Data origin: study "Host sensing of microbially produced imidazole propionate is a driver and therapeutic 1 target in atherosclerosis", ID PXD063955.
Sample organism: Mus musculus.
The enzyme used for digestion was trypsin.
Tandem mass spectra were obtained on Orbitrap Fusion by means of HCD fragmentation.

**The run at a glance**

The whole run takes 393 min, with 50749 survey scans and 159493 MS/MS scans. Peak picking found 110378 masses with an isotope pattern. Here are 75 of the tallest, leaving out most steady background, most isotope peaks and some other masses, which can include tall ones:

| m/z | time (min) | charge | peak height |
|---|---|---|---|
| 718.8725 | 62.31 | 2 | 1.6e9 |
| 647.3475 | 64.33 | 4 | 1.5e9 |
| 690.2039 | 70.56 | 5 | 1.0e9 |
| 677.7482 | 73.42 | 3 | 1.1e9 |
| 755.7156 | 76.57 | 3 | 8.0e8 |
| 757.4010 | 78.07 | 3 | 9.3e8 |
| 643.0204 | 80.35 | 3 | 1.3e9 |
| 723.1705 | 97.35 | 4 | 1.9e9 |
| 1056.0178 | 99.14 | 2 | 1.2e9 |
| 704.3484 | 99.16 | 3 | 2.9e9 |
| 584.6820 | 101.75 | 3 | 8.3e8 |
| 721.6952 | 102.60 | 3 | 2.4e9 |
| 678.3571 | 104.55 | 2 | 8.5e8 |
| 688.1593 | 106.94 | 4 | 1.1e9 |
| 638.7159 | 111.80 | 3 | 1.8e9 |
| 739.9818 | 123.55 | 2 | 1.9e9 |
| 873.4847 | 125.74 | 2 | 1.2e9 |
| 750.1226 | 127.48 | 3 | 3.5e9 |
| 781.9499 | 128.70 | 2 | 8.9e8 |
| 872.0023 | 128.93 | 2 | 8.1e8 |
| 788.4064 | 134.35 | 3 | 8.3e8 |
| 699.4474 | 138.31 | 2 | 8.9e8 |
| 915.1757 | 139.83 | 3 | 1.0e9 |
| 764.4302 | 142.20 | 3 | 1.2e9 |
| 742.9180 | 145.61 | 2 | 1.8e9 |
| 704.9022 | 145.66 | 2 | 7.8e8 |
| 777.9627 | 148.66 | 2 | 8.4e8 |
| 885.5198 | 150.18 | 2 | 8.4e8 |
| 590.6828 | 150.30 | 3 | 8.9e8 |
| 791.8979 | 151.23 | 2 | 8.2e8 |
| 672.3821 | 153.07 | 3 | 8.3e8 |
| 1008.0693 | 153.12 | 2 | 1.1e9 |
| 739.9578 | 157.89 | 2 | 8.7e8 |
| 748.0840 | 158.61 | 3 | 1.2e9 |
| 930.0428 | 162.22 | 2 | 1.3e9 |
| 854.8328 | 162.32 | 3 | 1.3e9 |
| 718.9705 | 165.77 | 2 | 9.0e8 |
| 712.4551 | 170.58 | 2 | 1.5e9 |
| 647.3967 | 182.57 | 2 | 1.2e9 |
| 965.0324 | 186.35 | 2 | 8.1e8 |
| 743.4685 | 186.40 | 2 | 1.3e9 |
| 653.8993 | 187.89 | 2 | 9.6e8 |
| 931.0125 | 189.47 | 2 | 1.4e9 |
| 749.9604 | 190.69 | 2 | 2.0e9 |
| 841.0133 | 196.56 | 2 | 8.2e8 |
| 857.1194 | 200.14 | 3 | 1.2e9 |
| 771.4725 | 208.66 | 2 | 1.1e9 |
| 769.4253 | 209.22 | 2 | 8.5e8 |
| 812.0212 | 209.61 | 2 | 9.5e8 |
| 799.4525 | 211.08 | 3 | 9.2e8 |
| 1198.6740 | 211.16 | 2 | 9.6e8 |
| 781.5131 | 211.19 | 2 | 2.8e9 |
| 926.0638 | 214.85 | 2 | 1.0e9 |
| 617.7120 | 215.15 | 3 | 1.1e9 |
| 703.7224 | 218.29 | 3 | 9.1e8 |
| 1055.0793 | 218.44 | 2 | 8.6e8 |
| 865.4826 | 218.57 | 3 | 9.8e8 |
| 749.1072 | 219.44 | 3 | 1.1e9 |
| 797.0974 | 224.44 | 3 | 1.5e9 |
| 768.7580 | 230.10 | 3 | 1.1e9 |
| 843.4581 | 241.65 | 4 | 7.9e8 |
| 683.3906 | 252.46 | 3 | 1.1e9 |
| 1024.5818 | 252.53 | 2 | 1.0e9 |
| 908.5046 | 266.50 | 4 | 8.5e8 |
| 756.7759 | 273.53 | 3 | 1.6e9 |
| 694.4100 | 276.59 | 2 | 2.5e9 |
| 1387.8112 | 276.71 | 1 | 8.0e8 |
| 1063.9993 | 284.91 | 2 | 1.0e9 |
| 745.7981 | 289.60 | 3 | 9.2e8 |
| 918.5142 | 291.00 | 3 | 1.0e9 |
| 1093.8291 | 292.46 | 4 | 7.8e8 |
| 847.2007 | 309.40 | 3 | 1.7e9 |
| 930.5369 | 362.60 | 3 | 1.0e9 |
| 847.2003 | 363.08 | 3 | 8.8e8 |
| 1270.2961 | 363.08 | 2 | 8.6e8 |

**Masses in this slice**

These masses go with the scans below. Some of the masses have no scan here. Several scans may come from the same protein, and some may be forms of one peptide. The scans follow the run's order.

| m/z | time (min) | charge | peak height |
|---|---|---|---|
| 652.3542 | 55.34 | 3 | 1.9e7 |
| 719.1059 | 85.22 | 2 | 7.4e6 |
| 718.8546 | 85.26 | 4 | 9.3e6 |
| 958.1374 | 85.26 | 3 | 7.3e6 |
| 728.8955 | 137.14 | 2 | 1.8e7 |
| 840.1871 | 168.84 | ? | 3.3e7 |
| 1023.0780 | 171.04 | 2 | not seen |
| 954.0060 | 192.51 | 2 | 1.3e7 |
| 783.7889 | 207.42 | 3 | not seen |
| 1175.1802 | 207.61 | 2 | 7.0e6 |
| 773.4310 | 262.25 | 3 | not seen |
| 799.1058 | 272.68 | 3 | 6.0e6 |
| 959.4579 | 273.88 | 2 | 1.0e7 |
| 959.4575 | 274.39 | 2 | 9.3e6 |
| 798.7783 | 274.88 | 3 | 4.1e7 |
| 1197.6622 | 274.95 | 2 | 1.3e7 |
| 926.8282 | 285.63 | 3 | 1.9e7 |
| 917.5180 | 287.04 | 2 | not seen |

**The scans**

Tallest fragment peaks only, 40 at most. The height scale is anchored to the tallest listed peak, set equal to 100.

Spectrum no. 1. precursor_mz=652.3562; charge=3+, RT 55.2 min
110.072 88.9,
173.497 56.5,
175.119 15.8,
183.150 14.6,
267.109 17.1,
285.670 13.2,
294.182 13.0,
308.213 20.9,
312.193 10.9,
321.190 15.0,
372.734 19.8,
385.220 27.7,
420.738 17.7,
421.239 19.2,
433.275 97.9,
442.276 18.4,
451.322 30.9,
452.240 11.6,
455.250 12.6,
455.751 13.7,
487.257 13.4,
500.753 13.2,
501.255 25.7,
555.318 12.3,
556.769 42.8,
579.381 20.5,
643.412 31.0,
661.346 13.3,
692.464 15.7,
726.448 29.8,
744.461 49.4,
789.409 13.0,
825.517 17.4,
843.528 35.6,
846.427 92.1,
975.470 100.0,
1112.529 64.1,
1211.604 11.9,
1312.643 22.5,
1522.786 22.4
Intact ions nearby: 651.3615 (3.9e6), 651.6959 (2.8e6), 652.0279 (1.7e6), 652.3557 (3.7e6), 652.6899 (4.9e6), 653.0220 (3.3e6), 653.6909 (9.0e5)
Peak identities:
110.072  Imm-H
175.119  y_1
267.109  int HE
294.182  int PIT-H2O
312.193  int PIT
433.275  b_1
555.318  b_7 2+
556.769  y_9 2+
643.412  b_3
661.346  y_5
726.448  b_4-H2O
744.461  b_4
789.409  y_6
825.517  b_5-H2O
843.528  b_5
846.427  y_7
975.470  y_8
1112.529  y_9
1211.604  y_10
1312.643  y_11
1522.786  y_13
Candidates:
1. (tmtpro)-QPITVHEGQNIC(cam)VR - 99%
Protein: Protein arginine N-methyltransferase 5 (Prmt5, Q8CIG8)

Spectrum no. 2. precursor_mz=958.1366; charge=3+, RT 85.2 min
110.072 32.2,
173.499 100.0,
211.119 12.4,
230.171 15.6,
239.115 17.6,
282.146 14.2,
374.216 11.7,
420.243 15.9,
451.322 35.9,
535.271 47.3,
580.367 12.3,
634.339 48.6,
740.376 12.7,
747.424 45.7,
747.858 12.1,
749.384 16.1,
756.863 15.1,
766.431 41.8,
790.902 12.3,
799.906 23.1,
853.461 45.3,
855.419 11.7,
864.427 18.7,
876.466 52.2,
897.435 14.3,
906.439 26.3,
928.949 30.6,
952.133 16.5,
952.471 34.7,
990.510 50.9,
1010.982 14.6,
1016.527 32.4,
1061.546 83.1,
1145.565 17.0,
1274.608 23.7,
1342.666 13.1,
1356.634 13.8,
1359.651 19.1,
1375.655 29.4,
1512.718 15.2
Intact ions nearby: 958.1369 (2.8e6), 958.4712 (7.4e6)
Peak identities:
110.072  Imm-H
211.119  int TH-CO
239.115  int TH
420.243  b_1
451.322  y_1
535.271  b_2
580.367  y_2
634.339  b_3
740.376  b_11-H2O 2+
747.424  b_4
747.858  y_10-H2O 2+
749.384  b_11 2+
756.863  y_10 2+
766.431  y_4
790.902  b_12-H2O 2+
799.906  b_12 2+
853.461  y_5
855.419  b_13-H2O 2+
864.427  b_13 2+
876.466  b_5
897.435  y_13-H2O 2+
906.439  y_13 2+
928.949  b_14 2+
952.133  precursor-H2O 3+
952.471  precursor-NH3 3+
990.510  b_6
1016.527  y_6
1061.546  b_7
1145.565  y_7
1274.608  y_8
1375.655  y_9
1512.718  y_10
Candidates:
1. (tmtpro)-DDVIENAPTTHTEEYSGEEK(tmtpro) - 99%
Protein: a variant or close relative of Protein arginine N-methyltransferase 5 (Prmt5, Q8CIG8)

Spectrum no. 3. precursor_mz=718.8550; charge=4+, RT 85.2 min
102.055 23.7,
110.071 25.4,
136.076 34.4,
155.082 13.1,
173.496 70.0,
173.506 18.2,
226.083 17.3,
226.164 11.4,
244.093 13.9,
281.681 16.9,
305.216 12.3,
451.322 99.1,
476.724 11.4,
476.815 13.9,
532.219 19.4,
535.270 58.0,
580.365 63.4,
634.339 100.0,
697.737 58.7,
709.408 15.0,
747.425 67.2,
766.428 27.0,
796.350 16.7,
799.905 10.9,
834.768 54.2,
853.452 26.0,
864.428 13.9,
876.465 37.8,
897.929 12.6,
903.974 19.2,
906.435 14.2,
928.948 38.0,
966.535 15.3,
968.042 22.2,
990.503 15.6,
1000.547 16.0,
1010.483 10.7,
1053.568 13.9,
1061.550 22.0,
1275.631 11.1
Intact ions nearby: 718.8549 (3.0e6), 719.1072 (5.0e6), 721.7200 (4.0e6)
The same neutral mass as scan 2, in a different charge state and at about the same time. Recurring here: scan 2's b_12 2+, b_13 2+, b_14 2+, y_1, y_2, y_4, y_5 and y_13 2+.
Peak identities:
102.055  Imm-E
110.071  Imm-H
136.076  Imm-Y
226.083  int EN-H2O
226.164  y_1 2+
244.093  int EN
281.681  y_2-H2O 2+
305.216  tag ion
451.322  y_1
535.270  b_2
580.365  y_2
634.339  b_3
709.408  y_3
747.425  b_4
766.428  y_4
799.905  b_12 2+
853.452  y_5
864.428  b_13 2+
876.465  b_5
897.929  y_13-NH3 2+
906.435  y_13 2+
928.948  b_14 2+
990.503  b_6
1010.483  b_15 2+
1061.550  b_7
Candidates:
1. (tmtpro)-DDVIENAPTTHTEEYSGEEK(tmtpro) - 99%
Protein: a variant or close relative of Protein arginine N-methyltransferase 5 (Prmt5, Q8CIG8)

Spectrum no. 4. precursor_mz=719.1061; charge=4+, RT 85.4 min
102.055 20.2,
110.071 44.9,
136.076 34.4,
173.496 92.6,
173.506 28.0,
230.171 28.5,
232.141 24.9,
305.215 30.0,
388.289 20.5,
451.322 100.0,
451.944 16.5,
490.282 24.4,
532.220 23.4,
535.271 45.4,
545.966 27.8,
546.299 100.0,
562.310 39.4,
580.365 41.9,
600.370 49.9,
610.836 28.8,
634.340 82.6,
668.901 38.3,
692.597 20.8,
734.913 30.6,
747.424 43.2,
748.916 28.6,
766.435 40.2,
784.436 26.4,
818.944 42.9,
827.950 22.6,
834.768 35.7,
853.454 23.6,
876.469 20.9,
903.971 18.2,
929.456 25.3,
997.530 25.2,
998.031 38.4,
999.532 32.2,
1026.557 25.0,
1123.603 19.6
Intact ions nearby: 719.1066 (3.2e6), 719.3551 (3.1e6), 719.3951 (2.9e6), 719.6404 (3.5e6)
Peak identities:
102.055  Imm-E
110.071  Imm-H
136.076  Imm-Y
305.215  tag ion
451.322  y_1
535.271  b_2
580.365  y_2
634.340  b_3
747.424  b_4
766.435  y_4
876.469  b_5
Candidates:
1. (tmtpro)-DDVIENAPTTHTEEYSGEEK(tmtpro) with an M+1 precursor - 85%
Protein: a variant or close relative of Protein arginine N-methyltransferase 5 (Prmt5, Q8CIG8)

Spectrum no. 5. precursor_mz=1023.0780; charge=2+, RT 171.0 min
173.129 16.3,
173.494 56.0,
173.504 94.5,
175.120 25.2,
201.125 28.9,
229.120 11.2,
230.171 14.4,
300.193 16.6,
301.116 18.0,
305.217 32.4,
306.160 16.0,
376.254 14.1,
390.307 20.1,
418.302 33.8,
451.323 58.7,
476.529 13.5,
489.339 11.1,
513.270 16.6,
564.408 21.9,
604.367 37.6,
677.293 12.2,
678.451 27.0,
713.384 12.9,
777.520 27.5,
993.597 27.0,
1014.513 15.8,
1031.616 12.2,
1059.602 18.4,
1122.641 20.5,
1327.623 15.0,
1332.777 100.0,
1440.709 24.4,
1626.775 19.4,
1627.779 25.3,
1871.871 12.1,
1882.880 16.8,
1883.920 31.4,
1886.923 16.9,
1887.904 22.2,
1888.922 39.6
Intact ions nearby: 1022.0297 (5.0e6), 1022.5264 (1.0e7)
Peak identities:
173.129  a_2
201.125  b_2
300.193  b_3
301.116  int EGN
305.217  tag ion
451.323  y_1
564.408  y_2
678.451  y_3
713.384  b_7
777.520  y_4
993.597  y_6
1122.641  y_7
1332.777  y_9
Candidates:
1. TVVEGNIPIESEVNLK(tmtpro) - 99%
Protein: Lymphocyte-specific helicase (Hells, Q60848)

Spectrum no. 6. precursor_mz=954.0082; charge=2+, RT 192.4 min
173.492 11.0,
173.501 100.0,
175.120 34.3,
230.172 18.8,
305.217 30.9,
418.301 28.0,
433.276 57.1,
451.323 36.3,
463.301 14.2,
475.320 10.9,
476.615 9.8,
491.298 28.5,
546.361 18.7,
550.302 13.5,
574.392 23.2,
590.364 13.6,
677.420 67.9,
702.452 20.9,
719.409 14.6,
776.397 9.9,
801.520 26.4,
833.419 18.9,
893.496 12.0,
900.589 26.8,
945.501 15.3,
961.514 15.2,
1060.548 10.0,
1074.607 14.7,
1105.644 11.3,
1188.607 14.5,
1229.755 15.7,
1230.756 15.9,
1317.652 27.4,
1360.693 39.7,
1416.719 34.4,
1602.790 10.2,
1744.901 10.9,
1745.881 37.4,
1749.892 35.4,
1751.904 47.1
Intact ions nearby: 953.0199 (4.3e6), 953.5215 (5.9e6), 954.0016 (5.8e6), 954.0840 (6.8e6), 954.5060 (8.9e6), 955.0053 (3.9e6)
Peak identities:
175.120  y_1
305.217  tag ion
463.301  a_1
491.298  b_1
550.302  y_4
590.364  b_2
719.409  b_3
776.397  y_6
833.419  y_7
945.501  precursor-NH3 2+
961.514  b_5
1060.548  y_9
1188.607  y_10
1317.652  y_11
1416.719  y_12
Candidates:
1. (tmtpro)-WVEQNLGPEFVER - 90%
Protein: 5'(3')-deoxyribonucleotidase, cytosolic type (Nt5c, Q9JM14)
Probable co-eluting peptide: (tmtpro)-LGVQVVITDPEK(tmtpro) (2+), giving y_1 451.323, b_2 475.320, b_3 574.392, y_3 677.420, b_4 702.452, b_5 801.520, y_5 893.496, b_6 900.589, y_7 1105.644, b_9 1229.755

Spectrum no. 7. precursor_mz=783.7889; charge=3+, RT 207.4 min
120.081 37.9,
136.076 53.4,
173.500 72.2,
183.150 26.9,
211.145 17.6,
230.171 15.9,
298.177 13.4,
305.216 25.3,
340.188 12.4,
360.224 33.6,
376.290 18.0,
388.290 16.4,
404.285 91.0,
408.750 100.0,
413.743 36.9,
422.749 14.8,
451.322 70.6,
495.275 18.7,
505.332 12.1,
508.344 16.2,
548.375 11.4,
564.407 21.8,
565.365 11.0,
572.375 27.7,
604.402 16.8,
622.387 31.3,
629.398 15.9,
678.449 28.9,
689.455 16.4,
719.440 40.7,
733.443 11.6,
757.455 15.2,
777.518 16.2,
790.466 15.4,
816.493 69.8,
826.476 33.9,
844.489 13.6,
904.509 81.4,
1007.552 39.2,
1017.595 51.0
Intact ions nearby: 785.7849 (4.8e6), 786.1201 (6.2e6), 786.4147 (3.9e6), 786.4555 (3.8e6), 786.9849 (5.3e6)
Compared with scan 5, the neutral mass is about 304.20 Da heavier. Recurring here: that scan's y_1, y_2, y_3 and y_4. Shifted by that mass: scan 5's b_2 to 505.332, b_3 to 604.402, b_7 to 1017.595.
Peak identities:
305.216  tag ion
340.188  int PIE
451.322  y_1
505.332  b_2
564.407  y_2
604.402  b_3
678.449  y_3
733.443  b_4
777.518  y_4
790.466  b_5
904.509  b_6
1017.595  b_7
Candidates:
1. (tmtpro)-TVVEGNIPIESEVNLK(tmtpro) - 98%
Protein: Lymphocyte-specific helicase (Hells, Q60848)

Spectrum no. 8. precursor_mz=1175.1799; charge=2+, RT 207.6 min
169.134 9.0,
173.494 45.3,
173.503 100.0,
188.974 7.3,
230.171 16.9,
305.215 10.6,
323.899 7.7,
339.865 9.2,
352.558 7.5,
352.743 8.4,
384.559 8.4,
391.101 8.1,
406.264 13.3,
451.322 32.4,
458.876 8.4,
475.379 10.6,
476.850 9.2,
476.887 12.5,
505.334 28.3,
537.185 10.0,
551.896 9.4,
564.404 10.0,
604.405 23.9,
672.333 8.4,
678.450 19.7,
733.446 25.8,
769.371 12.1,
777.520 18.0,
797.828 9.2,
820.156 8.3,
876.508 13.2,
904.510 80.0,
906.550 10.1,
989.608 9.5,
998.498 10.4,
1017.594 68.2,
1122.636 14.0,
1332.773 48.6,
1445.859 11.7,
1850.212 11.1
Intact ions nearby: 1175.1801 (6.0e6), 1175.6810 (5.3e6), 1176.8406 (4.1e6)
The same neutral mass as scan 7, in a different charge state and at about the same time. Shared peaks include that scan's b_3, b_4, b_6, b_7, y_1, y_2, y_3 and y_4.
Peak identities:
305.215  tag ion
406.264  b_1
451.322  y_1
505.334  b_2
564.404  y_2
604.405  b_3
678.450  y_3
733.446  b_4
777.520  y_4
904.510  b_6
1017.594  b_7
1122.636  y_7
1332.773  y_9
1445.859  y_10
Candidates:
1. (tmtpro)-TVVEGNIPIESEVNLK(tmtpro) - 99%
Protein: Lymphocyte-specific helicase (Hells, Q60848)

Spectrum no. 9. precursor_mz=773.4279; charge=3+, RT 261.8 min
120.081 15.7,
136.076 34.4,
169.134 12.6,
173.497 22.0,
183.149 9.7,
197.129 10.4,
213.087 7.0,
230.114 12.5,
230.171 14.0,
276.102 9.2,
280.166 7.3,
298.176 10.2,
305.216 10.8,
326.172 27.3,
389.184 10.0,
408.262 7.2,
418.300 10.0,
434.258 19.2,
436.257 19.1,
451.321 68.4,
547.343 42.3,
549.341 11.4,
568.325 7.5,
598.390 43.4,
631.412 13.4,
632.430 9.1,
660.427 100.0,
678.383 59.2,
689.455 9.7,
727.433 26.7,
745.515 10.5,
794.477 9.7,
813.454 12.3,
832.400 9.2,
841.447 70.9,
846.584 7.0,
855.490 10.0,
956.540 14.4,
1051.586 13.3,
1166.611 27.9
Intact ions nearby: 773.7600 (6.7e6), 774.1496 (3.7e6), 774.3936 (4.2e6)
Peak identities:
120.081  Imm-F
136.076  Imm-Y
169.134  int PV-CO
197.129  int PV
213.087  int DP
230.114  int TQ
280.166  int PVT-H2O
298.176  int PVT
305.216  tag ion
326.172  int PID
408.262  a_1
436.257  b_1
451.321  y_1
549.341  b_2
568.325  y_7-NH3 2+
598.390  y_2
678.383  b_3
727.433  y_3
813.454  a_4
841.447  b_4
855.490  y_4
956.540  y_5
1051.586  b_6
1166.611  b_7
Candidates:
1. (tmtpro)-MIEYPIDPVTQEFK(tmtpro) - 99%
Protein: Lymphocyte-specific helicase (Hells, Q60848)

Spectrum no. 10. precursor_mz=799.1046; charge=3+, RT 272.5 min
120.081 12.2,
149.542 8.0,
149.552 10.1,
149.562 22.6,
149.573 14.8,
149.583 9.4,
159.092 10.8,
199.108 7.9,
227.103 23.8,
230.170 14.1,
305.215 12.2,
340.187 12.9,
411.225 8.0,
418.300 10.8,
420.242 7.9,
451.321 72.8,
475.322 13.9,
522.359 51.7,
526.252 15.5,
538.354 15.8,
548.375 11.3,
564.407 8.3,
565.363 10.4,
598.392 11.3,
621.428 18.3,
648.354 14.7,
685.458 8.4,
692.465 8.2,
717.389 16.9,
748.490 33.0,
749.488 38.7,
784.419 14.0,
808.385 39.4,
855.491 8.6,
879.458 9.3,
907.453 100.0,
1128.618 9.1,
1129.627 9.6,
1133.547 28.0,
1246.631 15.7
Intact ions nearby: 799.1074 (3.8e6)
Peak identities:
199.108  int PE-CO
227.103  int PE
305.215  tag ion
340.187  int PEI
411.225  int PEIA
420.242  b_1
451.321  y_1
522.359  y_2
526.252  int PEIAD
621.428  y_3
648.354  b_3
692.465  y_4
749.488  y_5
808.385  b_4
879.458  a_5
907.453  b_5
1133.547  b_7
1246.631  b_8
Candidates:
1. (tmtpro)-DLN(deam)C(cam)VPEIADTLGAVAK(tmtpro) - 98%
Protein: Protein arginine N-methyltransferase 5 (Prmt5, Q8CIG8)

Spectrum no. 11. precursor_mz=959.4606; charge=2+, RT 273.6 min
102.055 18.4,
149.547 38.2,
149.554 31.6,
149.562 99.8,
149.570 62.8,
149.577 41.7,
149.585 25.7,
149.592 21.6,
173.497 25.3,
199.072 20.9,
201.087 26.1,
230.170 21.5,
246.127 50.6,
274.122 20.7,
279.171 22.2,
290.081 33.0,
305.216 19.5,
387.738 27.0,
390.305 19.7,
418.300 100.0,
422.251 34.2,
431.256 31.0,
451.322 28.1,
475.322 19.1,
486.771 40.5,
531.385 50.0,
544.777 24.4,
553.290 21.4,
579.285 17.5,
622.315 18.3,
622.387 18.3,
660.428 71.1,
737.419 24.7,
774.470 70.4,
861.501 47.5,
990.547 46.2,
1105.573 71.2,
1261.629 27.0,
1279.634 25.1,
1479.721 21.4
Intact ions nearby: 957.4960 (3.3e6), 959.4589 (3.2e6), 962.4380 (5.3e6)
Peak identities:
102.055  Imm-E
279.171  y_2
305.216  tag ion
390.305  a_1
418.300  b_1
531.385  b_2
660.428  b_3
774.470  b_4
861.501  b_5
990.547  b_6
1105.573  b_7
1261.629  b_9-H2O
1279.634  b_9
1479.721  b_11
Candidates:
1. (tmtpro)-ILENSEDSSAEC(cam)LF - 99%
Protein: Lymphocyte-specific helicase (Hells, Q60848)

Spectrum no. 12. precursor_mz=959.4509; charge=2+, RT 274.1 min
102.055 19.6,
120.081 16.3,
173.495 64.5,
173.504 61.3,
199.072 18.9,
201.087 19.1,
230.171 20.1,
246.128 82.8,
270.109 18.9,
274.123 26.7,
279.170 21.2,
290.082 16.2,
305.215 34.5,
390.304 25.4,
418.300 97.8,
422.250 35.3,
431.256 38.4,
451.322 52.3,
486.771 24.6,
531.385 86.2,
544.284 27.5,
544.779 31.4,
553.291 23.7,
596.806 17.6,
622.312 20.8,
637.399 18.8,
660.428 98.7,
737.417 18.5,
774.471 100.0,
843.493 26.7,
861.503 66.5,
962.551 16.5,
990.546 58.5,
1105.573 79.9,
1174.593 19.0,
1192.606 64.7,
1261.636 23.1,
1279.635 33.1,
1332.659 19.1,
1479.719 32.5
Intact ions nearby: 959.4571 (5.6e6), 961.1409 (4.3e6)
Same precursor as scan 11 and at about the same time. The peaks in common include scan 11's b_3, b_4, b_5, b_6, b_7, b_9, b_11 and y_2.
Peak identities:
102.055  Imm-E
120.081  Imm-F
201.087  int AE
246.128  int C(cam)L-CO
274.123  int C(cam)L
279.170  y_2
290.082  int EC(cam)
305.215  tag ion
390.304  a_1
418.300  b_1
531.385  b_2
660.428  b_3
774.471  b_4
843.493  b_5-H2O
861.503  b_5
962.551  a_6
990.546  b_6
1105.573  b_7
1174.593  b_8-H2O
1192.606  b_8
1261.636  b_9-H2O
1279.635  b_9
1332.659  b_10-H2O
1479.719  b_11
Candidates:
1. (tmtpro)-ILENSEDSSAEC(cam)LF - 90%
Protein: Lymphocyte-specific helicase (Hells, Q60848)

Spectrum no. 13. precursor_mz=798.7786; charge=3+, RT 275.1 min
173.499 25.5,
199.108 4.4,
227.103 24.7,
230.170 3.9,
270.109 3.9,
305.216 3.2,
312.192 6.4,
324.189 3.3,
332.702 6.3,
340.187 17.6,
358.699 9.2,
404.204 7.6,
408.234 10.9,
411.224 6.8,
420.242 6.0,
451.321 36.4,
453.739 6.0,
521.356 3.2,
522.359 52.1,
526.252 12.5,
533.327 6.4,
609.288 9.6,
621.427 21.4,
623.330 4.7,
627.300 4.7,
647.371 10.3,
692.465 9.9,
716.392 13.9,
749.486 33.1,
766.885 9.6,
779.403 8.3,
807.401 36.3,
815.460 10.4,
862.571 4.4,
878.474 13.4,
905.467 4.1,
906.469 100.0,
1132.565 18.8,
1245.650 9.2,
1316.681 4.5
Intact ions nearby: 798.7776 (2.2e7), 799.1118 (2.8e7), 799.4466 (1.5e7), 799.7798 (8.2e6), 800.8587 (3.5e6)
Against scan 10, this peptide measures about 0.98 Da lighter. Shared peaks include that scan's b_1, y_1, y_2, y_3, y_4 and y_5. Shifted by that mass: scan 10's b_3 to 647.371, b_4 to 807.401, b_5 to 906.469, b_7 to 1132.565, b_8 to 1245.650.
Peak identities:
199.108  int PE-CO
227.103  int PE
305.216  tag ion
340.187  int PEI
411.224  int PEIA
420.242  b_1
451.321  y_1
522.359  y_2
526.252  int PEIAD
533.327  b_2
621.427  y_3
627.300  int PEIADT
647.371  b_3
692.465  y_4
749.486  y_5
779.403  a_4
807.401  b_4
862.571  y_6
878.474  a_5
906.469  b_5
1132.565  b_7
1245.650  b_8
1316.681  b_9
Candidates:
1. (tmtpro)-DLNC(cam)VPEIADTLGAVAK(tmtpro) - 99%
Protein: Protein arginine N-methyltransferase 5 (Prmt5, Q8CIG8)

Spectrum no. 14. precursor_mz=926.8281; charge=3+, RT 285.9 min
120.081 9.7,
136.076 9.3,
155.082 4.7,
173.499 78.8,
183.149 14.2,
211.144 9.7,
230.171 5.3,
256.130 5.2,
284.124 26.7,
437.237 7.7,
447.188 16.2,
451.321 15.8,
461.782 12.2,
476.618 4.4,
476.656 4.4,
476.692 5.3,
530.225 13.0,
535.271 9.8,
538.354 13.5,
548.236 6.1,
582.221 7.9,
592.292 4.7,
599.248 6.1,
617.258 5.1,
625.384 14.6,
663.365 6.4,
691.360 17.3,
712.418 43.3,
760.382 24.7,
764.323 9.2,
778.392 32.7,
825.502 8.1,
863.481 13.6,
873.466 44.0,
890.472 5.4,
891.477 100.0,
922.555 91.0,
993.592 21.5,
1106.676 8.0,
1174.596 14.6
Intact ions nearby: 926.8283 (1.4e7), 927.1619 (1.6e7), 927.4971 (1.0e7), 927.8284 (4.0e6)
Peak identities:
120.081  Imm-F
136.076  Imm-Y
155.082  int PG
183.149  int IP-CO
211.144  int IP
284.124  int PGE
447.188  int PGEY
451.321  y_1
461.782  y_6 2+
535.271  b_2
538.354  y_2
548.236  int PGEYT
592.292  b_3
625.384  y_3
663.365  a_4
691.360  b_4
712.418  y_4
760.382  b_5-H2O
778.392  b_5
825.502  y_5
863.481  a_6
873.466  b_6-H2O
891.477  b_6
922.555  y_6
993.592  y_7
1106.676  y_8
1174.596  b_9
Candidates:
1. (tmtpro)-DDGVSIPGEYTSFLAPISSSK(tmtpro) - 99%
Protein: Protein arginine N-methyltransferase 5 (Prmt5, Q8CIG8)

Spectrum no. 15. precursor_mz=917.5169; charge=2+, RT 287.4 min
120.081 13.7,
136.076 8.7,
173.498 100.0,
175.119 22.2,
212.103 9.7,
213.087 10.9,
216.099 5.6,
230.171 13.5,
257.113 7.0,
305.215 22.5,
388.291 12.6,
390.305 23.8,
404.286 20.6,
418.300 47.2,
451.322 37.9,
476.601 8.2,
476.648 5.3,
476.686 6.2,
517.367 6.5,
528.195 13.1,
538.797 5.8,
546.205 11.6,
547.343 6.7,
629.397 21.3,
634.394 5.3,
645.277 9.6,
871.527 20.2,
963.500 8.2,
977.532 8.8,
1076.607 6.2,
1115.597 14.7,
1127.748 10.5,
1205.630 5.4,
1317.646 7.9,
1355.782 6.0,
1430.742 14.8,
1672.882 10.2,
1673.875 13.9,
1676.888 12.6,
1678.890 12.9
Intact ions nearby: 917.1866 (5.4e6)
Peak identities:
175.119  y_1
305.215  tag ion
404.286  b_1
517.367  b_2
629.397  y_5
871.527  y_7
963.500  b_6
1115.597  y_9
1205.630  b_8
1317.646  y_11
1430.742  y_12
Candidates:
1. (tmtpro)-VISDEDLELLLDR - 90%
Protein: Lymphocyte-specific helicase (Hells, Q60848)

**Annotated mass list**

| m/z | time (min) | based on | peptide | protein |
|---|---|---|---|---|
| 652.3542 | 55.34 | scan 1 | (tmtpro)-QPITVHEGQNIC(cam)VR | Prmt5 |
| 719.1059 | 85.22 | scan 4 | (tmtpro)-DDVIENAPTTHTEEYSGEEK(tmtpro) with an M+1 precursor | a variant or close relative of Prmt5 |
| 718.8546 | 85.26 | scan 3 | (tmtpro)-DDVIENAPTTHTEEYSGEEK(tmtpro) | a variant or close relative of Prmt5 |
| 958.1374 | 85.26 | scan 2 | (tmtpro)-DDVIENAPTTHTEEYSGEEK(tmtpro) | a variant or close relative of Prmt5 |
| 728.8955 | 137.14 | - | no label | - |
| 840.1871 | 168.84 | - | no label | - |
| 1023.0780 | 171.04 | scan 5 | TVVEGNIPIESEVNLK(tmtpro) | Hells |
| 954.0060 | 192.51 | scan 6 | (tmtpro)-WVEQNLGPEFVER | Nt5c |
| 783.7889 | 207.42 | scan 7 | (tmtpro)-TVVEGNIPIESEVNLK(tmtpro) | Hells |
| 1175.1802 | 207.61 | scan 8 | (tmtpro)-TVVEGNIPIESEVNLK(tmtpro) | Hells |
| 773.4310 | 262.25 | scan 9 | (tmtpro)-MIEYPIDPVTQEFK(tmtpro) | Hells |
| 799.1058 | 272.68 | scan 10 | (tmtpro)-DLN(deam)C(cam)VPEIADTLGAVAK(tmtpro) | Prmt5 |
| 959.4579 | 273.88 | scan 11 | (tmtpro)-ILENSEDSSAEC(cam)LF | Hells |
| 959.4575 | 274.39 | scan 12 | (tmtpro)-ILENSEDSSAEC(cam)LF | Hells |
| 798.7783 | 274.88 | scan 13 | (tmtpro)-DLNC(cam)VPEIADTLGAVAK(tmtpro) | Prmt5 |
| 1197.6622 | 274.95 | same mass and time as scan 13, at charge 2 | (tmtpro)-DLNC(cam)VPEIADTLGAVAK(tmtpro) | Prmt5 |
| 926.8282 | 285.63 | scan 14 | (tmtpro)-DDGVSIPGEYTSFLAPISSSK(tmtpro) | Prmt5 |
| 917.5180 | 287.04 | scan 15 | (tmtpro)-VISDEDLELLLDR | Hells |

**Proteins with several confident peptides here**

- Scans 1, 2, 3, 4, 10, 13 and 14: 4 peptides of Protein arginine N-methyltransferase 5 (Prmt5, Q8CIG8) or of its close relatives.
- Scans 5, 7, 8, 9, 11, 12 and 15: 4 peptides of Lymphocyte-specific helicase (Hells, Q60848). These scans cover residues 527-542, 559-572, 774-786 and 808-821 of its 821 residues.